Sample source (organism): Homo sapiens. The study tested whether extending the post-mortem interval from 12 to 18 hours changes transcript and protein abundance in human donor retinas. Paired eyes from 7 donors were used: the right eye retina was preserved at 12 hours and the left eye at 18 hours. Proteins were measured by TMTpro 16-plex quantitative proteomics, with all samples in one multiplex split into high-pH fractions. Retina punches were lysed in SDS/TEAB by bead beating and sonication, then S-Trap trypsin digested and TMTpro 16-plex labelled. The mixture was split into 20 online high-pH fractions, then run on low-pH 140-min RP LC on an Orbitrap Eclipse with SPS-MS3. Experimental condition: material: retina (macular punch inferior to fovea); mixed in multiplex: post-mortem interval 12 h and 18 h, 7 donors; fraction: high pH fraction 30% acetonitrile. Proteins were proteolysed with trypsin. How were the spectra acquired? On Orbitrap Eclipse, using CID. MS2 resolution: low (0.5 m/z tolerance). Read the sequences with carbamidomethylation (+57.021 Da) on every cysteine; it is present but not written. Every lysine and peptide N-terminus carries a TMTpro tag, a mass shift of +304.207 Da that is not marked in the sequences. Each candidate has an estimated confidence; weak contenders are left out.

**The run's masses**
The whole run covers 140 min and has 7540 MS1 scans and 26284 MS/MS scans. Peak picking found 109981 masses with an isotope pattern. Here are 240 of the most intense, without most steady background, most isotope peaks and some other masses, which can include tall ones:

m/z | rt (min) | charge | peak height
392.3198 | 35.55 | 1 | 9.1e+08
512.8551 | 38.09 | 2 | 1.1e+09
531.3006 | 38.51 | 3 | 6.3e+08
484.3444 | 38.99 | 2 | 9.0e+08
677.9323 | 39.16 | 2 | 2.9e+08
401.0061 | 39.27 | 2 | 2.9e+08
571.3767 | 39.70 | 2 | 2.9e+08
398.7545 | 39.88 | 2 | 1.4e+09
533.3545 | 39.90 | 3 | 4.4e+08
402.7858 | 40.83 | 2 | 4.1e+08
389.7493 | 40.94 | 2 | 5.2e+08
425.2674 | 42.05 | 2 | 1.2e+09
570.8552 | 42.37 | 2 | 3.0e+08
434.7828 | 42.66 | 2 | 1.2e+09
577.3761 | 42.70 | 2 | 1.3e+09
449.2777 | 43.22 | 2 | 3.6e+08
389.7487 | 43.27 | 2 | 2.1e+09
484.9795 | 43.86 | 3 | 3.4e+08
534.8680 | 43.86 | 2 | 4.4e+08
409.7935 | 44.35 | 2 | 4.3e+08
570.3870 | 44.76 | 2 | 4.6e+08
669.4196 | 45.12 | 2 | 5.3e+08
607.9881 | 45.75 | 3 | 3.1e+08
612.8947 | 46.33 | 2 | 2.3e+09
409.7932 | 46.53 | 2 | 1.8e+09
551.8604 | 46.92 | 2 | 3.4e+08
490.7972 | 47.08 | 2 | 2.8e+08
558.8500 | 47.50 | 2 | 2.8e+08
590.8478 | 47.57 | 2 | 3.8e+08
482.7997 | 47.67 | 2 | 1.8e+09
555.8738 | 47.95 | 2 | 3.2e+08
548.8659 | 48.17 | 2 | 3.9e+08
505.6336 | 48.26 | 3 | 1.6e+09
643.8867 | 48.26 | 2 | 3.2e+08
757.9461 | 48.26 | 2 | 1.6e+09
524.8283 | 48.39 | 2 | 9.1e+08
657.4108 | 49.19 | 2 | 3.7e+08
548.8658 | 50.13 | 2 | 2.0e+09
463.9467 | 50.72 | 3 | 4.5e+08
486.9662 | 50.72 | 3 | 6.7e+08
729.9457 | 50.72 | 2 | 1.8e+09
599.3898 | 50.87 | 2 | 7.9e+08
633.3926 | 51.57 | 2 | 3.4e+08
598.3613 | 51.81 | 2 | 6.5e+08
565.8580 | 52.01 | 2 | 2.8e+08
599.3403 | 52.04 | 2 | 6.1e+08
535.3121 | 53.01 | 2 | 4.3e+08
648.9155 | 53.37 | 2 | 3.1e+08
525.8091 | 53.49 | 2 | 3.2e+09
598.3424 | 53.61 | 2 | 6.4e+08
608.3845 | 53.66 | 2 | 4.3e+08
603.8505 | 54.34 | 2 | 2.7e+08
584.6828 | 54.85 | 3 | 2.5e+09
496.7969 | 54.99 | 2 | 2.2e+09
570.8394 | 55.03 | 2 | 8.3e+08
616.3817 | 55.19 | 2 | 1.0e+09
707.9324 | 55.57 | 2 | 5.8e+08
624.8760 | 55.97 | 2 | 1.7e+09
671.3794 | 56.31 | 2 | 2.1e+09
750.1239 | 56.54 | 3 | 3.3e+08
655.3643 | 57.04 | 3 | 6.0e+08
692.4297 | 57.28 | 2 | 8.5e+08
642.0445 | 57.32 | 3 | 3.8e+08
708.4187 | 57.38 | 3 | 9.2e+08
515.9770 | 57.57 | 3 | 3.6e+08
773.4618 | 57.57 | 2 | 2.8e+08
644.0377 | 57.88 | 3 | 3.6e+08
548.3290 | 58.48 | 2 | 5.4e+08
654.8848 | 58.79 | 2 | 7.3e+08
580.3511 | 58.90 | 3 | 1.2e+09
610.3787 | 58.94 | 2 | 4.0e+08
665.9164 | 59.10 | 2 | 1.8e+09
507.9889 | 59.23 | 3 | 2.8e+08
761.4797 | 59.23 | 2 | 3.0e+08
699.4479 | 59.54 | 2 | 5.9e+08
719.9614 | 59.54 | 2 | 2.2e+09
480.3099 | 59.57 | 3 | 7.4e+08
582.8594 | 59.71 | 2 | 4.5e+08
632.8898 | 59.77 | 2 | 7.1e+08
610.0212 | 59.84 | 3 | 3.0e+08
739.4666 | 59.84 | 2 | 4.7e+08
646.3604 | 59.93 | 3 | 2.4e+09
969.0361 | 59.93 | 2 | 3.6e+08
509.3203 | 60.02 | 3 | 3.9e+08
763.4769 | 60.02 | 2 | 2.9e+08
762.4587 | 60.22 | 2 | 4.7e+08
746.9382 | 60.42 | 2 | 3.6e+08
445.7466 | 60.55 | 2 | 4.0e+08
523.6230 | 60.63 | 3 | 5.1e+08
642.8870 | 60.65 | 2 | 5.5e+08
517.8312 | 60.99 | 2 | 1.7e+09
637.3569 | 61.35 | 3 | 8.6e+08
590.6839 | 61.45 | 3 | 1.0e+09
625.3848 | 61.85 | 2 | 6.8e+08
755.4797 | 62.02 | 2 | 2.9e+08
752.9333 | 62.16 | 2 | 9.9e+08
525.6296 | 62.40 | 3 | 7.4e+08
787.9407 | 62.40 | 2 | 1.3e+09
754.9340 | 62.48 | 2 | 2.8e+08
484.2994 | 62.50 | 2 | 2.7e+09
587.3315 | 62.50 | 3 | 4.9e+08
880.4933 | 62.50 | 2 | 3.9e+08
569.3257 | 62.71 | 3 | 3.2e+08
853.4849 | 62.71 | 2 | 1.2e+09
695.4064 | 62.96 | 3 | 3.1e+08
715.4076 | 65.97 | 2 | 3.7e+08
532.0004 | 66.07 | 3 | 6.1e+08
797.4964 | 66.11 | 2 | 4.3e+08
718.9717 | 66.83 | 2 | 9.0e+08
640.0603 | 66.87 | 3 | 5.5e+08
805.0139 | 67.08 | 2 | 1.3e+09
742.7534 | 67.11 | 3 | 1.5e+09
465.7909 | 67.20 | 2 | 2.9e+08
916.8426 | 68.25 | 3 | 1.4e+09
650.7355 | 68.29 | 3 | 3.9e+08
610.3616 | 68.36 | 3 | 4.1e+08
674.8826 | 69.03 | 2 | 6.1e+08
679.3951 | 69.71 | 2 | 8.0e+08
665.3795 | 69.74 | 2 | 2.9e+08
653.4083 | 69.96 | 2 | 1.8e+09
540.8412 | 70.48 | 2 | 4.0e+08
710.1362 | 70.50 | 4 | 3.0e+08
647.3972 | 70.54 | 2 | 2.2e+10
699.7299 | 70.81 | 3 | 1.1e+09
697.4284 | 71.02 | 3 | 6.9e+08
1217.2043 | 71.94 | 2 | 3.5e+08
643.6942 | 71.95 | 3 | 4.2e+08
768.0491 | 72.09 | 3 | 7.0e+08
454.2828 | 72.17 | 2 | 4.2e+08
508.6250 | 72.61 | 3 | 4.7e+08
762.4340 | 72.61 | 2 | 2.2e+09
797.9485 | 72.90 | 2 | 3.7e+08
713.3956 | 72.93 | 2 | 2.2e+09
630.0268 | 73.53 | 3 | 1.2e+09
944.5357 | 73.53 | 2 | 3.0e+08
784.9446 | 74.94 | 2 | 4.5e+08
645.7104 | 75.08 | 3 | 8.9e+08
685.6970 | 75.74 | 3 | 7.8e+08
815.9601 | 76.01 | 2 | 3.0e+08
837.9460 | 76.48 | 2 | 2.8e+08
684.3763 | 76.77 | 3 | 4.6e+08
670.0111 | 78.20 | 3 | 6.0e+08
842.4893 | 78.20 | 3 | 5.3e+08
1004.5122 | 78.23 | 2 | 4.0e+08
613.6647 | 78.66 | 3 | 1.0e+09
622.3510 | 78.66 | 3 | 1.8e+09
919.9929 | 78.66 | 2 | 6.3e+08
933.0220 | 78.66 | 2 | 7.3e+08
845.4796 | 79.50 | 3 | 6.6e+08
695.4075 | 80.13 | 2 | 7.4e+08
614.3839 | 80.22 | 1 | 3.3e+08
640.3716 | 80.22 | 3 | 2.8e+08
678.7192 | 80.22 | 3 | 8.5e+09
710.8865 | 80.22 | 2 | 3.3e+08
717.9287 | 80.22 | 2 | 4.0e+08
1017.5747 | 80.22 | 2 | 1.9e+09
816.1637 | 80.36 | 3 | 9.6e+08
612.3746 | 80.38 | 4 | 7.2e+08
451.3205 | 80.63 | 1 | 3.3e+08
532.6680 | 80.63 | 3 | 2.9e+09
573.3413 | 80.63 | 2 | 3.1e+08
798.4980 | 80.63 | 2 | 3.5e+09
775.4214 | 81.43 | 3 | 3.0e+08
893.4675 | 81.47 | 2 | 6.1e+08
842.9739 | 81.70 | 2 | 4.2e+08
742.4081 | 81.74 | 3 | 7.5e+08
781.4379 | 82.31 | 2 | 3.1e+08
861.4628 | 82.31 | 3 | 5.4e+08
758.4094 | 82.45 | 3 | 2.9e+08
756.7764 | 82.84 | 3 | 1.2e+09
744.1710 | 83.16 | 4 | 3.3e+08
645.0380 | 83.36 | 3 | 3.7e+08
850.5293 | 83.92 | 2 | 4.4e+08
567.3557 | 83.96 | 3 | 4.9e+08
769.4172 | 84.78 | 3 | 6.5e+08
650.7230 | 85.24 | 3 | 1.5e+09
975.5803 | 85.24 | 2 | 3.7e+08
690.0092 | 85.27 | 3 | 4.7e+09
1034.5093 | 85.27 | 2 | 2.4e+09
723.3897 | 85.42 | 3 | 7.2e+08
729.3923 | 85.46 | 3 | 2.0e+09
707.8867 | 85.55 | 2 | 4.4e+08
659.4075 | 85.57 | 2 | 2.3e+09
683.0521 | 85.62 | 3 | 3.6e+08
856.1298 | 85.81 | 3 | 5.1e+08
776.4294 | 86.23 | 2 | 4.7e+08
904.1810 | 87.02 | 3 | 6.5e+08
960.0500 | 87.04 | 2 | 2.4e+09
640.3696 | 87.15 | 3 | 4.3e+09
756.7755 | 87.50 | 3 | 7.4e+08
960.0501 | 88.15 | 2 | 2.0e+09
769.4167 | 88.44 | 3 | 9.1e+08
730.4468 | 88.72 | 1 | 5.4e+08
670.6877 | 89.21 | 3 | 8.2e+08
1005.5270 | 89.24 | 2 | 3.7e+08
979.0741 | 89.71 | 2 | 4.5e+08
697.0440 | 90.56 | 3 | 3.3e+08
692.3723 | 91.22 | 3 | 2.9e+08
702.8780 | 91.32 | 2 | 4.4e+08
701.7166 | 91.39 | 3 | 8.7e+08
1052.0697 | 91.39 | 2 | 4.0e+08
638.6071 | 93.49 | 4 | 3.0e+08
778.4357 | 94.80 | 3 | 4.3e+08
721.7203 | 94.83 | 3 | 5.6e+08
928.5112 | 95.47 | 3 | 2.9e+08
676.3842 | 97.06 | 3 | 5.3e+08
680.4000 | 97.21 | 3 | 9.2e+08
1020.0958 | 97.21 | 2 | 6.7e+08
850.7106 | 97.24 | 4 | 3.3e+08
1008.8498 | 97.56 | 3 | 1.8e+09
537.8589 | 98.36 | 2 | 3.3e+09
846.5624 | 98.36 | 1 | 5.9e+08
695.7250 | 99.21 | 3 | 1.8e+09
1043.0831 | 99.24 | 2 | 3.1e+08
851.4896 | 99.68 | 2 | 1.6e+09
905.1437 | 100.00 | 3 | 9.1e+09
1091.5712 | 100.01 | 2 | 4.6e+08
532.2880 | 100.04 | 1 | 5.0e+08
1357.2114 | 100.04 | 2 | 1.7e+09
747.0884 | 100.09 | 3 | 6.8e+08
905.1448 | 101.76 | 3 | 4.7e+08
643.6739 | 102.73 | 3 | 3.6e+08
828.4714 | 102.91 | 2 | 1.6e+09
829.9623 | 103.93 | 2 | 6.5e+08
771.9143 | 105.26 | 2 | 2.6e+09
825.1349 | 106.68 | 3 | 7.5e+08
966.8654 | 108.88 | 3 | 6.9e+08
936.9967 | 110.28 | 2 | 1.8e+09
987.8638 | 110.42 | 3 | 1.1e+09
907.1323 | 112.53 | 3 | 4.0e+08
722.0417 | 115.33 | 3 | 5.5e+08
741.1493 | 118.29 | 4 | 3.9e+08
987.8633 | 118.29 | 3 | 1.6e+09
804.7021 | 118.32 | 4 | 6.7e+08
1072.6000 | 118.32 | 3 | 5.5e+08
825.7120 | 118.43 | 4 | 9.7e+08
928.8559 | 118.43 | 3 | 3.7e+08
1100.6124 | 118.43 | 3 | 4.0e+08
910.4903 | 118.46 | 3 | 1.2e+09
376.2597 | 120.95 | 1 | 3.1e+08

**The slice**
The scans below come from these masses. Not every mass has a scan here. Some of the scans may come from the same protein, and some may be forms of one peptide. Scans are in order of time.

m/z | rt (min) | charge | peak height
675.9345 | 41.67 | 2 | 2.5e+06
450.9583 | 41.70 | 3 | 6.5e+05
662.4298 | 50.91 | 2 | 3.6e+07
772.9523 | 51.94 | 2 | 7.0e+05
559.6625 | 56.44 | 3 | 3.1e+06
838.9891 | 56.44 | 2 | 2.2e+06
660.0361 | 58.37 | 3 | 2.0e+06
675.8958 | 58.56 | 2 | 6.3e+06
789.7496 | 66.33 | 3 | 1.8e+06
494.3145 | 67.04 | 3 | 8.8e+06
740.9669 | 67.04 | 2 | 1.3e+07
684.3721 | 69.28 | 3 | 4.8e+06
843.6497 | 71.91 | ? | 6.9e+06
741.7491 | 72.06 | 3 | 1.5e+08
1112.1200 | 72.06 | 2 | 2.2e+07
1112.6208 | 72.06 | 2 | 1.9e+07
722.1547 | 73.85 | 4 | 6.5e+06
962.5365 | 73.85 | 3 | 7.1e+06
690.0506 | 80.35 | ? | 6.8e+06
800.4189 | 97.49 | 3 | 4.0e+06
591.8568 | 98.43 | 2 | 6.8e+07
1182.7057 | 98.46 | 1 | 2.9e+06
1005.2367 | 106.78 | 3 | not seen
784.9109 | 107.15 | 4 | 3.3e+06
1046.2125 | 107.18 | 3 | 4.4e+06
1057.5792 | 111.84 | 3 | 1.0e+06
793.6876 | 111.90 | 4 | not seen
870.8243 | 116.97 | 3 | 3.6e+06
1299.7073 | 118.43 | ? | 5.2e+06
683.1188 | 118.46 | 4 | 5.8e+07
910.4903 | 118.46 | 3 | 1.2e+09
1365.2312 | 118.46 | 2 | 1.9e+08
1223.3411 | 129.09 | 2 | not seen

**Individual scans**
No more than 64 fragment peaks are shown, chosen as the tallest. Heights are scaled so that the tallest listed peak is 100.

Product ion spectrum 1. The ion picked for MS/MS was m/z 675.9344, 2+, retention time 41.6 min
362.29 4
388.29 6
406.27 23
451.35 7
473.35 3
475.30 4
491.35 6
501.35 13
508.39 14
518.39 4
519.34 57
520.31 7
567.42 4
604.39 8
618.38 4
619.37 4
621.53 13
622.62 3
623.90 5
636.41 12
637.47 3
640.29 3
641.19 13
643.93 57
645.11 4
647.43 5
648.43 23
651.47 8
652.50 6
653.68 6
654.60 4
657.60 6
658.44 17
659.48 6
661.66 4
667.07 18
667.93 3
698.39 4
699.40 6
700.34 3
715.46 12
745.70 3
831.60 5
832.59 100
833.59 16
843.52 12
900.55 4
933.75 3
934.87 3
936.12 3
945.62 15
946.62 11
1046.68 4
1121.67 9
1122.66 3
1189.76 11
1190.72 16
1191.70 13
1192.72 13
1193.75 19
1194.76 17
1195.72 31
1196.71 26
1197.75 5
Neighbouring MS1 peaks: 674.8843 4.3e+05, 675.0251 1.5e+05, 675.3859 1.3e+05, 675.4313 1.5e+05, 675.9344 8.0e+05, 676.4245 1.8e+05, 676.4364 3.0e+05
Fragment ions:
* 451.35 = y1 +K
* 508.39 = y2 +G
* 636.41 = y3 +Q
* 832.59 = y5 +PV
* 945.62 = y6 +I
* 473.35 = y6 2+
* 406.27 = b1 +T
* 519.34 = b2 +I
* 715.46 = b4 +PV
* 843.52 = b5 +Q
* 900.55 = b6 +G
* 618.38 = y3-H2O
* 619.37 = y3-NH3
* 501.35 = b2-H2O
* 667.07 = p-H2O 2+
* 520.31 = b2 iso1
* 637.47 = y3 iso1
* 833.59 = y5 iso1
* 946.62 = y6 iso1
Best match: TIPVQGK
Posterior probability: 0.98
Source protein: Isoform 3 of Microtubule-associated protein 4 (MAP4, P27816-3)

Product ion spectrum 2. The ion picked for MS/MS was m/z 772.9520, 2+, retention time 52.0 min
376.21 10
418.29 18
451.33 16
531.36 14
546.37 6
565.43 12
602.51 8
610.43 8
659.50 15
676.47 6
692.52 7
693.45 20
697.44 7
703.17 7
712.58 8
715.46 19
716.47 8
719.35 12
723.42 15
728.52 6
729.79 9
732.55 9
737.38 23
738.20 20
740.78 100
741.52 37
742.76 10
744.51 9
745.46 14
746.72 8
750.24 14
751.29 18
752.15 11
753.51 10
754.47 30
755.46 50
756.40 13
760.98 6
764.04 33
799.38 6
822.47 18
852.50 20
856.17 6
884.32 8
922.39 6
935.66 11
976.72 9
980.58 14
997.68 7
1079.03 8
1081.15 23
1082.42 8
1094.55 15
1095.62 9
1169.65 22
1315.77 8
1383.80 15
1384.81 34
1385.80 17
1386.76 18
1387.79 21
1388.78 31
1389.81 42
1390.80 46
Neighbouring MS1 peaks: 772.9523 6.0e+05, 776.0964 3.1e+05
Fragment ions:
* 451.33 = y1 +K
* 565.43 = y2 +N
* 693.45 = y3 +Q
* 822.47 = y4 +E
* 935.66 = y5 +L
* 1169.65 = y7 +SF
* 376.21 = b1 +A
* 610.43 = b3 +SF
* 723.42 = b4 +L
* 852.50 = b5 +E
* 980.58 = b6 +Q
* 1094.55 = b7 +N
* 676.47 = y3-NH3
* 764.04 = p-H2O 2+
* 1095.62 = b7 iso1
Best match: ASFLEQNK
Posterior probability: 0.99
Source protein: Isoform 3 of Microtubule-associated protein 4 (MAP4, P27816-3)

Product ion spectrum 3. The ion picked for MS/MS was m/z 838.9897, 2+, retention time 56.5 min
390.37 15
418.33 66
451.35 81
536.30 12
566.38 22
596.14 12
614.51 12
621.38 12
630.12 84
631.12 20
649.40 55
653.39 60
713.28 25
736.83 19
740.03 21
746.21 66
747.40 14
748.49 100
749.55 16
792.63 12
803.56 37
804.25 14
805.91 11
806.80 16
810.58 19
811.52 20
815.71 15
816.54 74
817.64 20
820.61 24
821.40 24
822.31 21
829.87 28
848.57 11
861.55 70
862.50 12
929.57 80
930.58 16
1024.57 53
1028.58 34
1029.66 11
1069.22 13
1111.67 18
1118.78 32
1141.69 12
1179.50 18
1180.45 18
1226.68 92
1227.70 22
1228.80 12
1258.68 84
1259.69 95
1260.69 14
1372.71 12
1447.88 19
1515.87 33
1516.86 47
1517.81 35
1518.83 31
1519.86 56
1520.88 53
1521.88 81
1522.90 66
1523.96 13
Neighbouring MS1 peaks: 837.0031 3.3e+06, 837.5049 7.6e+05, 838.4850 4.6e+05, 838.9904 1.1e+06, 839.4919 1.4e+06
Fragment ions:
* 451.35 = y1 +K
* 566.38 = y2 +D
* 653.39 = y3 +S
* 816.54 = y4 +Y
* 929.57 = y5 +L
* 1028.58 = y6 +V
* 1141.69 = y7 +L
* 536.30 = b3 +GSS
* 649.40 = b4 +L
* 748.49 = b5 +V
* 861.55 = b6 +L
* 1024.57 = b7 +Y
* 1111.67 = b8 +S
* 1226.68 = b9 +D
* 621.38 = a4
* 829.87 = p-H2O 2+
* 749.55 = b5 iso1
* 817.64 = y4 iso1
* 862.50 = b6 iso1
* 930.58 = y5 iso1
* 1029.66 = y6 iso1
* 1227.70 = b9 iso1
Best match: GSSLVLYSDK
Posterior probability: 0.99
Source protein: Sphingosine-1-phosphate lyase 1 (SGPL1, O95470)

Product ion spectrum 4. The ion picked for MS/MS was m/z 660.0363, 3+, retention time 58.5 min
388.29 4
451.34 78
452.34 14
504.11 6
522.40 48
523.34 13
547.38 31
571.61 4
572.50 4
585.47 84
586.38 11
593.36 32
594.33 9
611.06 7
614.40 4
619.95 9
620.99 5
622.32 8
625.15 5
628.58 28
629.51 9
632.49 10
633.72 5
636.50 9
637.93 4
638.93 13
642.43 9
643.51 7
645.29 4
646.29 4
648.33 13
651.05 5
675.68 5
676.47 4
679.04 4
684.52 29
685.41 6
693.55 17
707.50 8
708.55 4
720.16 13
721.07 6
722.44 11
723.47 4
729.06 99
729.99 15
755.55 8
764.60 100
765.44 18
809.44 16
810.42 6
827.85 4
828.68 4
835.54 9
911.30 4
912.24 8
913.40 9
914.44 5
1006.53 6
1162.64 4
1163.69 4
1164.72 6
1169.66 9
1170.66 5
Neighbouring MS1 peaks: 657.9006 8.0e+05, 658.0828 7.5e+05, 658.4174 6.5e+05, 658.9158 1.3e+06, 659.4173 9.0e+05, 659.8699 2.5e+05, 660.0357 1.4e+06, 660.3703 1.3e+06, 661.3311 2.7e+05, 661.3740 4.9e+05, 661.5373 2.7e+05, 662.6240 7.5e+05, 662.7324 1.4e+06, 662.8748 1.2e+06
Fragment ions:
* 451.34 = y1 +K
* 522.40 = y2 +A
* 593.36 = y3 +A
* 722.44 = y4 +E
* 809.44 = y5 +S
* 707.50 = b4
* 835.54 = b5 +Q
* 1006.53 = b7 +GN
* 1169.66 = b8 +Y
* 585.47 = b8 2+
* 693.55 = b10 2+ +SE
* 729.06 = b11 2+ +A
* 764.60 = b12 2+ +A
* 619.95 = b9-H2O 2+
* 684.52 = b10-H2O 2+
* 720.16 = b11-H2O 2+
* 636.50 = y9 2+ or b3
* 452.34 = y1 iso1
* 523.34 = y2 iso1
* 594.33 = y3 iso1
* 708.55 = b4 iso1
* 723.47 = y4 iso1
* 810.42 = y5 iso1
* 1170.66 = b8 iso1
Best match: ALFAQGNYSEAAK
Posterior probability: 0.99
Source protein: Clathrin heavy chain 1 (CLTC, Q00610)

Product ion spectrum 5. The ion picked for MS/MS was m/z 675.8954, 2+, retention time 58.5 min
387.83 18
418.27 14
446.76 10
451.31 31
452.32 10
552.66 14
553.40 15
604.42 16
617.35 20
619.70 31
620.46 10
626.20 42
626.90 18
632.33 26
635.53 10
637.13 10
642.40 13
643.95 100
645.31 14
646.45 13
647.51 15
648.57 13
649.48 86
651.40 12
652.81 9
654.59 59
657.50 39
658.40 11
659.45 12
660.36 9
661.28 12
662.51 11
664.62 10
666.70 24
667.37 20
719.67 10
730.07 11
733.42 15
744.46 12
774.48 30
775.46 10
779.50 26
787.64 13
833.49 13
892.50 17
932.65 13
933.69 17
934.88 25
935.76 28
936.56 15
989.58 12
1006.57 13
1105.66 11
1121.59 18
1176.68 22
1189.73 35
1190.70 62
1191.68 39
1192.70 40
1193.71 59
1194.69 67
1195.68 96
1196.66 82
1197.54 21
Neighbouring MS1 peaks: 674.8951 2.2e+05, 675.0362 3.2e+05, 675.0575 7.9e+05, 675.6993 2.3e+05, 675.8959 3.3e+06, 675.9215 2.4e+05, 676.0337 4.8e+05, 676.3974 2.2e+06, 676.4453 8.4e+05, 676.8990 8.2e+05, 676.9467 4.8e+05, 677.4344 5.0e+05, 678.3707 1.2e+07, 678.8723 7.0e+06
Fragment ions:
* 833.49 = y7
* 932.65 = y8 +V
* 989.58 = y9 +G
* 632.33 = b4
* 779.50 = b5 +F
* 892.50 = b6 +L
* 1006.57 = b7 +N
* 1105.66 = b8 +V
* 1176.68 = b9 +A
* 604.42 = a4
Best match: GGVNFLNVAR
Posterior probability: 0.90
Source protein: Calcium-binding and coiled-coil domain-containing protein 1 (CALCOCO1, Q9P1Z2)

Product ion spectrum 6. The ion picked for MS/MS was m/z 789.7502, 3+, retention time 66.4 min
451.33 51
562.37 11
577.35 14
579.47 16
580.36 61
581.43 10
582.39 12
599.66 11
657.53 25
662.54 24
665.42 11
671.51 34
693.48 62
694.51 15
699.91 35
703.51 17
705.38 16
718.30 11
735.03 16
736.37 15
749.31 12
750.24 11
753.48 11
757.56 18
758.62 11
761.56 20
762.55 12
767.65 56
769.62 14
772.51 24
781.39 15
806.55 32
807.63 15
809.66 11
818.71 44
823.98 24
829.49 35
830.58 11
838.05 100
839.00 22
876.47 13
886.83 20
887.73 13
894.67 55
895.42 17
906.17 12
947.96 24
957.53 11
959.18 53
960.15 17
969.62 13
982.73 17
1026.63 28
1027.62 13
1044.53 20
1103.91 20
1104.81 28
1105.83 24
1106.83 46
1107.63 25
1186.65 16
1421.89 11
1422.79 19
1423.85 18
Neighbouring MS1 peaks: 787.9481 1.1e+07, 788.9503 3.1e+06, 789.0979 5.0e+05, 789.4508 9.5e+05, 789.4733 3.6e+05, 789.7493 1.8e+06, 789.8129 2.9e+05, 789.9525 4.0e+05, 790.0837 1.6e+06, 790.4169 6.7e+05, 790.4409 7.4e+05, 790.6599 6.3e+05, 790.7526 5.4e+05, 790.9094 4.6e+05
Fragment ions:
* 451.33 = y1 +K
* 580.36 = y2 +E
* 693.48 = y3 +L
* 806.55 = y4 +L
* 969.62 = y5 +Y
* 1026.63 = y6 +G
* 1186.65 = y7 +C
* 982.73 = y13 2+
* 829.49 = b4
* 957.53 = b5 +Q
* 1044.53 = b6 +S
* 671.51 = b8 2+ +HC
* 699.91 = b9 2+ +G
* 781.39 = b10 2+ +Y
* 838.05 = b11 2+ +L
* 894.67 = b12 2+ +L
* 959.18 = b13 2+ +E
* 562.37 = y2-H2O
* 582.39 = b7-H2O 2+
* 772.51 = b10-H2O 2+
* 662.54 = y8 2+ or b8-H2O 2+
* 581.43 = y2 iso1
* 694.51 = y3 iso1
* 807.63 = y4 iso1
* 830.58 = b4 iso1
* 1027.62 = y6 iso1
Best match: VYFDQSHCGYLLEK
Posterior probability: 0.99
Source protein: Cell division cycle and apoptosis regulator protein 1 (CCAR1, Q8IX12)

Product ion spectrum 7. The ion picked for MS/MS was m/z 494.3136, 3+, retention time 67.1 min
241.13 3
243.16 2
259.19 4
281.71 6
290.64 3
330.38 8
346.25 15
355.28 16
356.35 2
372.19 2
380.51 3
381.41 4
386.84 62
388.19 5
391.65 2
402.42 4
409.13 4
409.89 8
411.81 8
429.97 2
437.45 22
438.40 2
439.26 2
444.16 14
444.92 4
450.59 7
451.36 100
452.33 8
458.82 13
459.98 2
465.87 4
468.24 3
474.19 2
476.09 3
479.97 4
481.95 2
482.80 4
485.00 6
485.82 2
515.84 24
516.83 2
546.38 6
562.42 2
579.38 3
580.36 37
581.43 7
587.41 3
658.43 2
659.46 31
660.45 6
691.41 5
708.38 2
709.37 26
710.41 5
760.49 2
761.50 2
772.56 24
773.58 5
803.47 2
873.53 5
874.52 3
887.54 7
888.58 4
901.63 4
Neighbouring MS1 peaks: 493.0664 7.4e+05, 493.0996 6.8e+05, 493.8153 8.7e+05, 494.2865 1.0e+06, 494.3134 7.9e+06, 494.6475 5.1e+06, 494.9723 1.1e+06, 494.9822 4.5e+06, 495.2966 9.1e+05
Fragment ions:
* 451.36 = y1 +K
* 580.36 = y2 +E
* 709.37 = y3 +E
* 355.28 = y3 2+
* 411.81 = y4 2+ +L
* 546.38 = b2 +LQ
* 659.46 = b3 +L
* 772.56 = b4 +L
* 386.84 = b4 2+
* 901.63 = b5 +E
* 515.84 = b6 2+ +E
* 691.41 = y3-H2O
* 452.33 = y1 iso1
* 581.43 = y2 iso1
* 660.45 = b3 iso1
* 710.41 = y3 iso1
* 773.58 = b4 iso1
Best match: LQLLEEK
Posterior probability: 0.95
Source protein: Cell division cycle and apoptosis regulator protein 1 (CCAR1, Q8IX12) (or a close relative)

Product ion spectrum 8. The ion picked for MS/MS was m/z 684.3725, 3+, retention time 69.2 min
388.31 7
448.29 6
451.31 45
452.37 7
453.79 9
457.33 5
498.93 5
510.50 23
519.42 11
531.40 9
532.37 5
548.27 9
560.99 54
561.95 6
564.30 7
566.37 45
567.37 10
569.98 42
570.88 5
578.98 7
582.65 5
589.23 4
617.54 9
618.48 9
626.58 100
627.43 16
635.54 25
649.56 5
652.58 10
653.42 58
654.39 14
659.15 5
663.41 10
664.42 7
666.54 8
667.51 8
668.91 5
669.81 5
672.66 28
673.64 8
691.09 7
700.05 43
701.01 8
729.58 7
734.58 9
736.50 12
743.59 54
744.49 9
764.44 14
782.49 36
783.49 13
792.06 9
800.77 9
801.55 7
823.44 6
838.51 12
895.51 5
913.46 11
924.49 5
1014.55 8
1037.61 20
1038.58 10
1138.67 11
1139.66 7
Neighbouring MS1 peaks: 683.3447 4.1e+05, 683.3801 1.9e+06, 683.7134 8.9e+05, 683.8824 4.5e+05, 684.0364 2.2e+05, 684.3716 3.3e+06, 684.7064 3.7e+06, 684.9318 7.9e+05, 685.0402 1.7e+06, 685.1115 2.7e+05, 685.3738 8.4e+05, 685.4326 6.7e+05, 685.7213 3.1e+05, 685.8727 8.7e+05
Fragment ions:
* 451.31 = y1 +K
* 566.37 = y2 +D
* 653.42 = y3 +S
* 782.49 = y4 +E
* 913.46 = y5 +M
* 457.33 = y5 2+
* 1014.55 = y6 +T
* 564.30 = y7 2+ +L
* 532.37 = b2 +NI
* 736.50 = b4 +GF
* 823.44 = b5 +S
* 924.49 = b6 +T
* 1037.61 = b7 +L
* 519.42 = b7 2+
* 1138.67 = b8 +T
* 569.98 = b8 2+
* 635.54 = b9 2+ +M
* 700.05 = b10 2+ +E
* 743.59 = b11 2+ +S
* 548.27 = y2-H2O
* 764.44 = y4-H2O
* 895.51 = y5-H2O
* 453.79 = b6-H2O 2+
* 510.50 = b7-H2O 2+
* 560.99 = b8-H2O 2+
* 626.58 = b9-H2O 2+
* 734.58 = b11-H2O 2+
* 792.06 = b12-H2O 2+
* 452.37 = y1 iso1
* 567.37 = y2 iso1
* 654.39 = y3 iso1
* 783.49 = y4 iso1
* 1038.58 = b7 iso1
* 1139.66 = b8 iso1
Best match: NIGFSTLTMESDK
Posterior probability: 0.99
Source protein: Clathrin heavy chain 1 (CLTC, Q00610) (or a close relative)

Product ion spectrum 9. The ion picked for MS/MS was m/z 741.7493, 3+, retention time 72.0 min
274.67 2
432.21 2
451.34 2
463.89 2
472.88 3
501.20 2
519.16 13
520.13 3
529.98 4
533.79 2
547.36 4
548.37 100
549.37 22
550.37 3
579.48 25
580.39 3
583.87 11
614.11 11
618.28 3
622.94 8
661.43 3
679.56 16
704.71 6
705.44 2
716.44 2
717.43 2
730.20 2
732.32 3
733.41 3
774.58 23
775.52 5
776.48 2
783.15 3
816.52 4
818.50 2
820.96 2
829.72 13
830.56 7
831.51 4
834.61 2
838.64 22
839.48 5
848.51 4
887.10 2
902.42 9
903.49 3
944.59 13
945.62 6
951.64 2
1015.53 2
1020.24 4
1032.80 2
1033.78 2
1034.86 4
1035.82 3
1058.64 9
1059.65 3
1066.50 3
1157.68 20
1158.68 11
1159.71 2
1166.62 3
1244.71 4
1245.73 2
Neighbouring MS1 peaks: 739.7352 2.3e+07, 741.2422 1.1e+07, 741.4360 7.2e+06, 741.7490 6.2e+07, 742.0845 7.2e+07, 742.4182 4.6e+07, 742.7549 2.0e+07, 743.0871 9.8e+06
Fragment ions:
* 451.34 = y1 +K
* 548.37 = y2 +P
* 848.51 = y5 +DGQ
* 1066.50 = y7 +SM
* 533.79 = y7 2+
* 661.43 = b3 +LNE
* 944.59 = b6 +IGL
* 1058.64 = b7 +N
* 529.98 = b7 2+
* 1157.68 = b8 +V
* 579.48 = b8 2+
* 1244.71 = b9 +S
* 622.94 = b9 2+
* 838.64 = b13 2+
* 887.10 = b14 2+ +P
* 614.11 = b9-H2O 2+
* 679.56 = b10-H2O 2+
* 829.72 = b13-H2O 2+
* 774.58 = b4 or b12 2+
* 549.37 = y2 iso1
* 945.62 = b6 iso1
* 1059.65 = b7 iso1
* 1158.68 = b8 iso1
* 1245.73 = b9 iso1
Best match: LNEIGLNVSMDGQPK
Posterior probability: 0.99
Source protein: Isoform 3 of Microtubule-associated protein 4 (MAP4, P27816-3)

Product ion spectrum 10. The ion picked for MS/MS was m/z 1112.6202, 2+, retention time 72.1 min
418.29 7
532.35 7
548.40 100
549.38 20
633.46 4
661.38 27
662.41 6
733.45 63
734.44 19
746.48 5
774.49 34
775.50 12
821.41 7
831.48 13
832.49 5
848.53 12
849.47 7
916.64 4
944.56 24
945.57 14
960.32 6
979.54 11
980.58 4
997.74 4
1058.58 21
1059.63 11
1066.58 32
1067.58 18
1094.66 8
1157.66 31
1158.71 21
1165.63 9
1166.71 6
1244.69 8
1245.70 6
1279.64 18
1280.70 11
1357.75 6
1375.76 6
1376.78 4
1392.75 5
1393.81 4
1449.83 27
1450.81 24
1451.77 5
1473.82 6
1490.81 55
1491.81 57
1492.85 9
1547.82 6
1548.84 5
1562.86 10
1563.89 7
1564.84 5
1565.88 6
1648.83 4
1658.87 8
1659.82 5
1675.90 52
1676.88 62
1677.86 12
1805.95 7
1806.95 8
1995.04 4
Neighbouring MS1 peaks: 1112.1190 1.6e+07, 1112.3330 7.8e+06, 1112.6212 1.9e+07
Fragment ions:
* 548.40 = y2 +PK
* 733.45 = y4 +GQ
* 848.53 = y5 +D
* 979.54 = y6 +M
* 1066.58 = y7 +S
* 1165.63 = y8 +V
* 1279.64 = y9 +N
* 1392.75 = y10 +L
* 1449.83 = y11 +G
* 1562.86 = y12 +I
* 1805.95 = y14 +NE
* 418.29 = b1 +L
* 532.35 = b2 +N
* 661.38 = b3 +E
* 774.49 = b4 +I
* 831.48 = b5 +G
* 944.56 = b6 +L
* 1058.58 = b7 +N
* 1157.66 = b8 +V
* 1244.69 = b9 +S
* 1490.81 = b11 +MD
* 1547.82 = b12 +G
* 1675.90 = b13 +Q
* 1357.75 = b10-H2O
* 1473.82 = b11-NH3
* 1658.87 = b13-NH3
* 633.46 = a3
* 746.48 = a4
* 916.64 = a6
* 549.38 = y2 iso1
* 662.41 = b3 iso1
* 734.44 = y4 iso1
* 775.50 = b4 iso1
* 832.49 = b5 iso1
* 849.47 = y5 iso1
* 945.57 = b6 iso1
* 980.58 = y6 iso1
* 1059.63 = b7 iso1
* 1067.58 = y7 iso1
* 1158.71 = b8 iso1
* 1166.71 = y8 iso1
* 1245.70 = b9 iso1
* 1280.70 = y9 iso1
* 1393.81 = y10 iso1
* 1450.81 = y11 iso1
* 1491.81 = b11 iso1
* 1548.84 = b12 iso1
* 1563.89 = y12 iso1
* 1659.82 = b13-NH3 iso1
* 1676.88 = b13 iso1
* 1806.95 = y14 iso1
Best match: LNEIGLNVSMDGQPK as its M+1 isotope
Posterior probability: 0.99
Source protein: Isoform 3 of Microtubule-associated protein 4 (MAP4, P27816-3)

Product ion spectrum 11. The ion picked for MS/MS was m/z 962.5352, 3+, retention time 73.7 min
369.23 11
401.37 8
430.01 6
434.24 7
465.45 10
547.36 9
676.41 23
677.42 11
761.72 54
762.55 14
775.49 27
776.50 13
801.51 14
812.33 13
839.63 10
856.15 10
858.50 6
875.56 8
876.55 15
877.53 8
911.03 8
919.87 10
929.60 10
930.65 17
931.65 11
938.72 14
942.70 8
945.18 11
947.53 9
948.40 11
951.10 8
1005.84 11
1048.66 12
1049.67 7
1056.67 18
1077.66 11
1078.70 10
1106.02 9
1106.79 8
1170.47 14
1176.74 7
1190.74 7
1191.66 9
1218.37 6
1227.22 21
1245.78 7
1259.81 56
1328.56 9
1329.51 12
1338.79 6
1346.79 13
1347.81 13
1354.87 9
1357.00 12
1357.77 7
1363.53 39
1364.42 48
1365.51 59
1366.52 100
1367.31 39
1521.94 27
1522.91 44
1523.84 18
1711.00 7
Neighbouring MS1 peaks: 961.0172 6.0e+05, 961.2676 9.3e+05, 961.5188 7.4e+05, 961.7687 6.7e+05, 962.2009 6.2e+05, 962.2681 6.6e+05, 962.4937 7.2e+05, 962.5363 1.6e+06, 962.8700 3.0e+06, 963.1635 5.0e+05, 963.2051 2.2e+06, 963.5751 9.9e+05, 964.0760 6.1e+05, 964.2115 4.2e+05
Fragment ions:
* 369.23 = y3 +PPR
* 801.51 = y4 +K
* 401.37 = y4 2+
* 930.65 = y5 +E
* 1077.66 = y6 +F
* 1190.74 = y7 +L
* 1521.94 = y10 +PSF
* 761.72 = y10 2+
* 919.87 = y13 2+ +QST
* 1005.84 = y15 2+ +AT
* 1106.02 = y17 2+ +VT
* 1170.47 = y18 2+ +E
* 434.24 = b1 +E
* 547.36 = b2 +I
* 676.41 = b3 +E
* 775.49 = b4 +V
* 876.55 = b5 +T
* 947.53 = b6 +A
* 1048.66 = b7 +T
* 1176.74 = b8 +Q
* 858.50 = b5-H2O
* 929.60 = b6-H2O
* 1245.78 = b9-H2O
* 1346.79 = b10-H2O
* 839.63 = b13-H2O 2+
* 812.33 = y11 2+ or y19-H2O 3+
* 677.42 = b3 iso1
* 776.50 = b4 iso1
* 877.53 = b5 iso1
* 931.65 = y5 iso1
* 1049.67 = b7 iso1
* 1347.81 = b10-H2O iso1
Best match: EIEVTATQSTPSFLFEKPPR
Posterior probability: 0.99
Source protein: Isoform 3 of Microtubule-associated protein 4 (MAP4, P27816-3)

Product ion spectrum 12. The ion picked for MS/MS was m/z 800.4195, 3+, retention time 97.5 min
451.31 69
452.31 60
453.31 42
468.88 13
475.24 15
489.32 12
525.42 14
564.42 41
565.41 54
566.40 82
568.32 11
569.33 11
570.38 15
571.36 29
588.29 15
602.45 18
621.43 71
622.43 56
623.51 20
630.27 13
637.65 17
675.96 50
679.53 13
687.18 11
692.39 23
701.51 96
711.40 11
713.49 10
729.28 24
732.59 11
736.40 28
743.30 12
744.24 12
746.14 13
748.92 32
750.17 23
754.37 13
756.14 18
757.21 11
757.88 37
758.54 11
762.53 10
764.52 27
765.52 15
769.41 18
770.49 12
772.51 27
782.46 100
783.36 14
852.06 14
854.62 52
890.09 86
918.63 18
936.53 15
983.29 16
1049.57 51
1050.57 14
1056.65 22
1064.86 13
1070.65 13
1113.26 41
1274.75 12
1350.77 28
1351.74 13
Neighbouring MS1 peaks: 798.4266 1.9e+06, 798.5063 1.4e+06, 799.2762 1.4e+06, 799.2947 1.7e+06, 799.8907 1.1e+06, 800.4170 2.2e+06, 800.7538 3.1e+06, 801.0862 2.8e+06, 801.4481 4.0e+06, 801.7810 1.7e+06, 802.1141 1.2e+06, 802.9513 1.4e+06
Fragment ions:
* 564.42 = y4
* 621.43 = y5 +G
* 692.39 = y6 +A
* 1350.77 = y12
* 675.96 = y12 2+
* 732.59 = y13 2+ +L
* 936.53 = b6
* 1049.57 = b7 +L
* 762.53 = b11 2+
* 854.62 = b13 2+ +AL
* 918.63 = b15 2+ +AG
* 983.29 = b16 2+ +E
* 1056.65 = b17 2+ +F
* 1113.26 = b18 2+ +I
* 758.54 = b5-H2O
* 1050.57 = b7 iso1
* 1351.74 = y12 iso1
Best match: LGM[Oxidation]PGCLPVYDALAGEFIR
Posterior probability: 0.85
Competing matches: another sequence or form - 0.15
Source protein: Endoplasmic reticulum resident protein 29 (ERP29, P30040)

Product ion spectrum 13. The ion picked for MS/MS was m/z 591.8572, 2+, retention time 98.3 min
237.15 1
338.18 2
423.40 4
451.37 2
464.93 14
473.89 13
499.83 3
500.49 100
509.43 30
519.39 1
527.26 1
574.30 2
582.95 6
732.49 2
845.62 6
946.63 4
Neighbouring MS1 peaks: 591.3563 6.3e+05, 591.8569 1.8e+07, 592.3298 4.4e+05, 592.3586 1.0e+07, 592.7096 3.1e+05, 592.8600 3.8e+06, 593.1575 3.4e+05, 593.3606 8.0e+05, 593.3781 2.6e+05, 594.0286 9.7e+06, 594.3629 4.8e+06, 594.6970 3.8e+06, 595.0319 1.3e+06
Fragment ions:
* 237.15 = y2 +AF
* 338.18 = y3 +T
* 732.49 = b4
* 845.62 = b5 +L
* 946.63 = b6 +T
* 582.95 = p-H2O 2+
Best match: SLNILTAF
Posterior probability: 0.90
Source protein: Endoplasmic reticulum resident protein 29 (ERP29, P30040)

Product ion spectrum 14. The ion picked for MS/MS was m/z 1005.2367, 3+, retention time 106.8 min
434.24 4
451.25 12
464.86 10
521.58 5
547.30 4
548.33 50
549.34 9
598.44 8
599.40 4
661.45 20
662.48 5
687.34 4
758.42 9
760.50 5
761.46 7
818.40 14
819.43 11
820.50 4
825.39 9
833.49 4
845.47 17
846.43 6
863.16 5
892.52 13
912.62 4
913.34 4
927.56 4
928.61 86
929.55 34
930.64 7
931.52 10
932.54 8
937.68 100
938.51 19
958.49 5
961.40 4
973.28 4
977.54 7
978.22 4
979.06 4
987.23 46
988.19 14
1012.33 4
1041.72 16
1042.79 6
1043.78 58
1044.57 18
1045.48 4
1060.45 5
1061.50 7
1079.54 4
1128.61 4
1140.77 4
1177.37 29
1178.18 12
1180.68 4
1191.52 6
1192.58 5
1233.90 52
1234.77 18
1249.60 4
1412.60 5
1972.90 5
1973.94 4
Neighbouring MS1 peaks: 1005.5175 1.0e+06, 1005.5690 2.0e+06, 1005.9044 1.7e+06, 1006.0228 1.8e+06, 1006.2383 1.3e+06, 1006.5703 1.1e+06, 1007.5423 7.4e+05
Fragment ions:
* 451.25 = y1 +K
* 548.33 = y2 +P
* 661.45 = y3 +I
* 760.50 = y4 +V
* 928.61 = y6 +PA
* 464.86 = y6 2+
* 1041.72 = y7 +L
* 521.58 = y7 2+
* 1140.77 = y8 +V
* 1128.61 = y18 2+
* 687.34 = b4
* 758.42 = b5 +A
* 845.47 = b6 +S
* 937.68 = b15 2+
* 1972.90 = b16 +V
* 987.23 = b16 2+
* 1043.78 = b17 2+ +L
* 1177.37 = b20 2+ +PAV
* 1233.90 = b21 2+ +I
* 979.06 = y15-H2O 2+
* 978.22 = b16-H2O 2+
* 549.34 = y2 iso1
* 662.48 = y3 iso1
* 846.43 = b6 iso1
* 929.55 = y6 iso1
* 1042.79 = y7 iso1
* 1973.94 = b16 iso1
Best match: EGPVASPPFMDLEQAVLPAVIPK
Posterior probability: 0.99
Source protein: Serine/threonine-protein kinase WNK1 (WNK1, Q9H4A3)

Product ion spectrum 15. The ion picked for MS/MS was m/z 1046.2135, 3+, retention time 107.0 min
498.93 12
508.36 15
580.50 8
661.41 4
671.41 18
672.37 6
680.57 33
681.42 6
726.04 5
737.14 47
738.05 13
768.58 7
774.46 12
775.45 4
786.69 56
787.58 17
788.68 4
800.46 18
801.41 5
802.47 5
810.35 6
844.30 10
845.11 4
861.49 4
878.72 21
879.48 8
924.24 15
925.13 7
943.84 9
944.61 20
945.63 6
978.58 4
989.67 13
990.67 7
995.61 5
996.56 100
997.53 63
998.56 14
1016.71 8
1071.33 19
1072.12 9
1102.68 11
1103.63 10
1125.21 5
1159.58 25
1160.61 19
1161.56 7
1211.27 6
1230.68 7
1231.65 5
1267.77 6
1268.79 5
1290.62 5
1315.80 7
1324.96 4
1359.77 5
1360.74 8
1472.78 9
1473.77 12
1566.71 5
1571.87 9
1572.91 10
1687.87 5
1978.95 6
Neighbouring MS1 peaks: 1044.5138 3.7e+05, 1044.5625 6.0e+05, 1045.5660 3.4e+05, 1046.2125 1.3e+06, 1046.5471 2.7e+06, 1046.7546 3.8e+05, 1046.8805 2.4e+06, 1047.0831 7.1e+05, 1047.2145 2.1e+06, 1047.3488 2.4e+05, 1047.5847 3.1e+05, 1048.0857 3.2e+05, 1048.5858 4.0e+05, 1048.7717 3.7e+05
Fragment ions:
* 508.36 = y2 +GK
* 671.41 = y3 +Y
* 800.46 = y4 +E
* 996.56 = y6 +PV
* 498.93 = y6 2+
* 1159.58 = y7 +Y
* 580.50 = y7 2+
* 1290.62 = y8 +M
* 726.04 = y9 2+ +C
* 661.41 = b3 +NLE
* 774.46 = b4 +L
* 861.49 = b5 +S
* 1102.68 = b7 +QI
* 1230.68 = b8 +Q
* 680.57 = b9 2+ +E
* 1472.78 = b10 +I
* 737.14 = b10 2+
* 1571.87 = b11 +V
* 786.69 = b11 2+
* 844.30 = b12 2+ +D
* 924.24 = b13 2+ +C
* 1071.33 = b15 2+ +MY
* 978.58 = y6-H2O
* 989.67 = b14 2+ or b6
* 672.37 = y3 iso1
* 775.45 = b4 iso1
* 801.41 = y4 iso1
* 997.53 = y6 iso1
* 1160.61 = y7 iso1
* 1231.65 = b8 iso1
* 1572.91 = b11 iso1
Best match: NLELSQIQEIVDCMYPVEYGK
Posterior probability: 0.99
Source protein: cGMP-dependent protein kinase 1 (PRKG1, Q13976)

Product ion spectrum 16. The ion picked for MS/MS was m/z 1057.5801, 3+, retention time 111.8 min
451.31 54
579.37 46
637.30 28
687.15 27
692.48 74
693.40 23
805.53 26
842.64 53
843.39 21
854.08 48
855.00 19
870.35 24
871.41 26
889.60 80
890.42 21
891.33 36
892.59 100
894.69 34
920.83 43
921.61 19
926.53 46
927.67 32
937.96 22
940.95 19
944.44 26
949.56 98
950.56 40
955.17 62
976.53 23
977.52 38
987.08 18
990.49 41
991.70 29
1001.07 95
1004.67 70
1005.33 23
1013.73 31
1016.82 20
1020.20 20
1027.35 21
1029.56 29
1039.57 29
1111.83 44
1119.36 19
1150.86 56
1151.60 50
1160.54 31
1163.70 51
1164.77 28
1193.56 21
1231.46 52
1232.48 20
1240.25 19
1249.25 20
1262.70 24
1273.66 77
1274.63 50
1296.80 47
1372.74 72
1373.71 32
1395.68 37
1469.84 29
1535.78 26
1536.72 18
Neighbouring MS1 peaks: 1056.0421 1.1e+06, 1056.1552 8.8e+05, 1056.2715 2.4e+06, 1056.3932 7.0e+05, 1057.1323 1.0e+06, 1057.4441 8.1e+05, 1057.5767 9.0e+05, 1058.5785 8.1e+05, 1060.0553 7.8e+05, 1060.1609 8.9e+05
Fragment ions:
* 451.31 = y1 +K
* 579.37 = y2 +Q
* 692.48 = y3 +L
* 805.53 = y4 +L
* 892.59 = y5 +S
* 949.56 = y6 +G
* 1163.70 = y8 +DV
* 891.33 = b5
* 990.49 = b6 +V
* 1160.54 = b8 +GL
* 1273.66 = b9 +I
* 1372.74 = b10 +V
* 1535.78 = b11 +Y
* 854.08 = b13 2+ +NG
* 889.60 = b14 2+ +A
* 955.17 = b15 2+ +M
* 1004.67 = b16 2+ +V
* 1111.83 = b18 2+ +DV
* 1240.25 = b21 2+ +GSL
* 1296.80 = b22 2+ +L
* 1029.56 = b7-H2O
* 693.40 = y3 iso1
* 950.56 = y6 iso1
* 1164.77 = y8 iso1
* 1274.63 = b9 iso1
* 1373.71 = b10 iso1
* 1536.72 = b11 iso1
Best match: DVEENVGLIVYNGAMVDVGSLLQK
Posterior probability: 0.99
Source protein: Cell division cycle and apoptosis regulator protein 1 (CCAR1, Q8IX12)

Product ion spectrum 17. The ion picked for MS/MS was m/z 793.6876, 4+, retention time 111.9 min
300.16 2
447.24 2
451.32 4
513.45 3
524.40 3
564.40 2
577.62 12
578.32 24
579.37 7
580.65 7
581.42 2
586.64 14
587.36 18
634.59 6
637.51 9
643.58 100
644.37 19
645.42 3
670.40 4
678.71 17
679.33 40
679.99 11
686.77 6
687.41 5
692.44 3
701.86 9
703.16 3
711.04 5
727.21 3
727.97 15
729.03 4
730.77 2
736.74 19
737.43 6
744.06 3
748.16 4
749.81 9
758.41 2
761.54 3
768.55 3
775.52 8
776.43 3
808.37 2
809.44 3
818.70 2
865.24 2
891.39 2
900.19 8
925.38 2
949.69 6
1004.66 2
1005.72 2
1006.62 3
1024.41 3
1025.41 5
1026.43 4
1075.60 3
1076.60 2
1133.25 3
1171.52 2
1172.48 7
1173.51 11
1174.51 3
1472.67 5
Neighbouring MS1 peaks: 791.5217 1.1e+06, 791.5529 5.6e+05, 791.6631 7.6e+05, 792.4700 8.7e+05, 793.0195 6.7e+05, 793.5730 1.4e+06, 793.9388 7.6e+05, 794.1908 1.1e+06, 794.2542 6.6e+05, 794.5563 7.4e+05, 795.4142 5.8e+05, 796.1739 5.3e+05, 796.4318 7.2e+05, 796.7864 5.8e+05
Fragment ions:
* 451.32 = y1 +K
* 692.44 = y3 +LQ
* 761.54 = y12 2+
* 818.70 = y13 2+ +N
* 900.19 = y14 2+ +Y
* 891.39 = b5
* 637.51 = b9 2+
* 1004.66 = b16 2+
Best match: DVEENVGLIVYNGAMVDVGSLLQK as its M+1 isotope
Posterior probability: 0.80
Competing matches: DVEENVGLIVYN[Deamidated]GAMVDVGSLLQK - 0.10
A deamidated peptide is hard to tell from a heavier isotope of the unmodified one.
Source protein: Cell division cycle and apoptosis regulator protein 1 (CCAR1, Q8IX12)

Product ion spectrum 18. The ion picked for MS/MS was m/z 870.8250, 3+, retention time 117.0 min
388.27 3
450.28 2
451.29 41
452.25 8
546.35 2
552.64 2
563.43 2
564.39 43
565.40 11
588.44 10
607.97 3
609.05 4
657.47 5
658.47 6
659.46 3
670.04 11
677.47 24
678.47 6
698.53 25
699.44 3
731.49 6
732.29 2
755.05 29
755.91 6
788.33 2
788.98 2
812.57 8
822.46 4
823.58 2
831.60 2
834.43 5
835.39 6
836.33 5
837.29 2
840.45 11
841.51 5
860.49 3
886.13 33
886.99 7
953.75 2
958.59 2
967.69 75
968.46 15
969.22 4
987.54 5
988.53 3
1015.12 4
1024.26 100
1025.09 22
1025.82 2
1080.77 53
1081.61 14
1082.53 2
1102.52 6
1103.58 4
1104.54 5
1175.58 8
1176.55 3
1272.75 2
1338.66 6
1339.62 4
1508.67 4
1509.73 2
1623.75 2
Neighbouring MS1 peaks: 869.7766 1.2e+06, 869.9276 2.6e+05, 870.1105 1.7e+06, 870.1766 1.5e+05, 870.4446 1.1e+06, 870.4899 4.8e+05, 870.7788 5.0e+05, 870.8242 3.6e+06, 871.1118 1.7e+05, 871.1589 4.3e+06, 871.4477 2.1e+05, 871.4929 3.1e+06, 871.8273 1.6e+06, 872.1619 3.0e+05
Fragment ions:
* 451.29 = y1 +K
* 564.39 = y2 +L
* 677.47 = y3 +I
* 840.45 = y4 +Y
* 987.54 = y5 +F
* 1102.52 = y6 +D
* 1272.75 = y8 +GL
* 860.49 = b5
* 1104.54 = b7 +DE
* 1175.58 = b8 +A
* 588.44 = b8 2+
* 1338.66 = b9 +Y
* 670.04 = b9 2+
* 698.53 = b10 2+ +G
* 1508.67 = b11 +L
* 755.05 = b11 2+
* 1623.75 = b12 +D
* 812.57 = b12 2+
* 886.13 = b13 2+ +F
* 967.69 = b14 2+ +Y
* 1024.26 = b15 2+ +I
* 1080.77 = b16 2+ +L
* 546.35 = y2-H2O
* 822.46 = y4-H2O
* 1015.12 = b15-H2O 2+
* 452.25 = y1 iso1
* 565.40 = y2 iso1
* 678.47 = y3 iso1
* 841.51 = y4 iso1
* 988.53 = y5 iso1
* 1103.58 = y6 iso1
* 1176.55 = b8 iso1
* 1339.62 = b9 iso1
* 1509.73 = b11 iso1
Best match: TLDLIDEAYGLDFYILK
Posterior probability: 0.99
Source protein: Large ribosomal subunit protein bL28m (MRPL28, Q13084)

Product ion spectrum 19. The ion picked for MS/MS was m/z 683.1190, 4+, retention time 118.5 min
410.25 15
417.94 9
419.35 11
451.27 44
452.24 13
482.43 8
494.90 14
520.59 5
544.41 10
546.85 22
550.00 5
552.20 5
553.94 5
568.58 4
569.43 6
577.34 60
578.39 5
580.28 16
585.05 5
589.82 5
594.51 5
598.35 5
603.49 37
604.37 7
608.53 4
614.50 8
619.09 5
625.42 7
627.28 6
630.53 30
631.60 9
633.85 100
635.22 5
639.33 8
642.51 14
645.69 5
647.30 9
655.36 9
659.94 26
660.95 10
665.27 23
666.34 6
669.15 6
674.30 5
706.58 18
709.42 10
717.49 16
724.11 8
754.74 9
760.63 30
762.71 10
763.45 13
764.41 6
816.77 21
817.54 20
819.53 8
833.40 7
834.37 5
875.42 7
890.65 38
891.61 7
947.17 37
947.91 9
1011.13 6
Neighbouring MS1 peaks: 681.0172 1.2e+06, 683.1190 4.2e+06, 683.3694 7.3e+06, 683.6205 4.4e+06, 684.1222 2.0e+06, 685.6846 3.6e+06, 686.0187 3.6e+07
Fragment ions:
* 451.27 = y1 +K
* 580.28 = y2 +E
* 709.42 = y3 +E
* 419.35 = y4 2+ +Q
* 642.51 = y7 2+ +WFL
* 706.58 = y8 2+ +Q
* 763.45 = b4
* 603.49 = b8 2+
* 659.94 = b9 2+ +L
* 816.77 = b11 2+ +QW
* 890.65 = b12 2+ +F
* 947.17 = b13 2+ +L
* 1011.13 = b14 2+ +Q
* 819.53 = y10 2+ or y4-H2O
* 452.24 = y1 iso1
* 764.41 = b4 iso1
Best match: DTELAEELLQWFLQEEK
Posterior probability: 0.99
Source protein: Clathrin heavy chain 1 (CLTC, Q00610)

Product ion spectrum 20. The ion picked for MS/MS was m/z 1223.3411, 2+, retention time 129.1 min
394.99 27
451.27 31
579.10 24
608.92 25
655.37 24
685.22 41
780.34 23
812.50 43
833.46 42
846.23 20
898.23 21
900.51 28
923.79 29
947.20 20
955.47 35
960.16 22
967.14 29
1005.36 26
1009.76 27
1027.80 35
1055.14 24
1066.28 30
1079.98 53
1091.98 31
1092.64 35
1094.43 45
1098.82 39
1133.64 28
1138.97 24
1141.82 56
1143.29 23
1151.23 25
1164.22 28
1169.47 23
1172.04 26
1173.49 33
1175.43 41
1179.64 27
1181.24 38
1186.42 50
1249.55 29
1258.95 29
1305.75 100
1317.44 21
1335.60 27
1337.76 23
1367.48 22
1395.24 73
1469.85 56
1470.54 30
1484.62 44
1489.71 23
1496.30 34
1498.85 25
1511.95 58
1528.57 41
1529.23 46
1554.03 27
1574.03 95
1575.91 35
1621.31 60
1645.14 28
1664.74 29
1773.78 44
Fragment ions: no assignments
Best match: not identified

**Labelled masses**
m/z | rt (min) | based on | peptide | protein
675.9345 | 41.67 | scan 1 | TIPVQGK | MAP4
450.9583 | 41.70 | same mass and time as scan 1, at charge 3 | TIPVQGK | MAP4
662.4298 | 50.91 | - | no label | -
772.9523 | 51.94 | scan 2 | ASFLEQNK | MAP4
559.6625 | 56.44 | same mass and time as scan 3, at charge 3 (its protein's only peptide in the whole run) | GSSLVLYSDK | SGPL1 (rests on one peptide)
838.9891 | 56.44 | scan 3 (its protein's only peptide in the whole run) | GSSLVLYSDK | SGPL1 (rests on one peptide)
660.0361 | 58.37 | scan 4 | ALFAQGNYSEAAK | CLTC
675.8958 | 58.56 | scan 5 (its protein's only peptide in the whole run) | GGVNFLNVAR | CALCOCO1 (rests on one peptide)
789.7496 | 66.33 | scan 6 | VYFDQSHCGYLLEK | CCAR1
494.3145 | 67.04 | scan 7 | LQLLEEK | CCAR1 (or a close relative)
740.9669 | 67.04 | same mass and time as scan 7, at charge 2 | LQLLEEK | CCAR1 (or a close relative)
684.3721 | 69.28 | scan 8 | NIGFSTLTMESDK | CLTC (or a close relative)
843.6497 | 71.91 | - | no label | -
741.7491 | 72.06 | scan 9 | LNEIGLNVSMDGQPK | MAP4
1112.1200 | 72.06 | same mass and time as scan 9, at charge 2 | LNEIGLNVSMDGQPK | MAP4
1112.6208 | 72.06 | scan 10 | LNEIGLNVSMDGQPK as its M+1 isotope | MAP4
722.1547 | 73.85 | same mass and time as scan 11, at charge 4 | EIEVTATQSTPSFLFEKPPR | MAP4
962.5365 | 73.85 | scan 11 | EIEVTATQSTPSFLFEKPPR | MAP4
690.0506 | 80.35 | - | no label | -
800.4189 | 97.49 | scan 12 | LGM[Oxidation]PGCLPVYDALAGEFIR | ERP29
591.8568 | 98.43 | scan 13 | SLNILTAF | ERP29
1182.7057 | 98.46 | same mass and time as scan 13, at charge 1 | SLNILTAF | ERP29
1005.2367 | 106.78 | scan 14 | EGPVASPPFMDLEQAVLPAVIPK | WNK1
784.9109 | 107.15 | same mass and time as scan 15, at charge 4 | NLELSQIQEIVDCMYPVEYGK | PRKG1
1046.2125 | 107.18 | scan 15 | NLELSQIQEIVDCMYPVEYGK | PRKG1
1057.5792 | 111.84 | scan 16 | DVEENVGLIVYNGAMVDVGSLLQK | CCAR1
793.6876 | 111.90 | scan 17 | DVEENVGLIVYNGAMVDVGSLLQK as its M+1 isotope (uncertain) | CCAR1
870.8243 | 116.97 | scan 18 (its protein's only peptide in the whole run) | TLDLIDEAYGLDFYILK | MRPL28 (rests on one peptide)
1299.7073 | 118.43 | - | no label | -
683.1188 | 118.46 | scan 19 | DTELAEELLQWFLQEEK | CLTC
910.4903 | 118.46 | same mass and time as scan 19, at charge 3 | DTELAEELLQWFLQEEK | CLTC
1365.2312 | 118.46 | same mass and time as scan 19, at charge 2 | DTELAEELLQWFLQEEK | CLTC
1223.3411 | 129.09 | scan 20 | no label | -

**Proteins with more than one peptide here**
- Scans 1, 2, 9, 10 and 11: 4 peptides of Isoform 3 of Microtubule-associated protein 4 (MAP4, P27816-3). These scans cover residues 48-62, 69-76, 142-148 and 469-488 of its 539 residues.
- Scans 4, 8 and 19: 3 peptides of Clathrin heavy chain 1 (CLTC, Q00610). These scans cover residues 24-36, 370-382 and 1546-1562 of its 1675 residues. 1 of the peptides could also come from a close relative.
- Scans 6, 7, 16 and 17: 3 peptides of Cell division cycle and apoptosis regulator protein 1 (CCAR1, Q8IX12). These scans cover residues 930-943, 1017-1040 and 1055-1061 of its 1150 residues. 1 of the peptides could also come from a close relative.
- Scans 12 and 13: 2 peptides of Endoplasmic reticulum resident protein 29 (ERP29, P30040). These scans cover residues 152-170 and 244-251 of its 261 residues.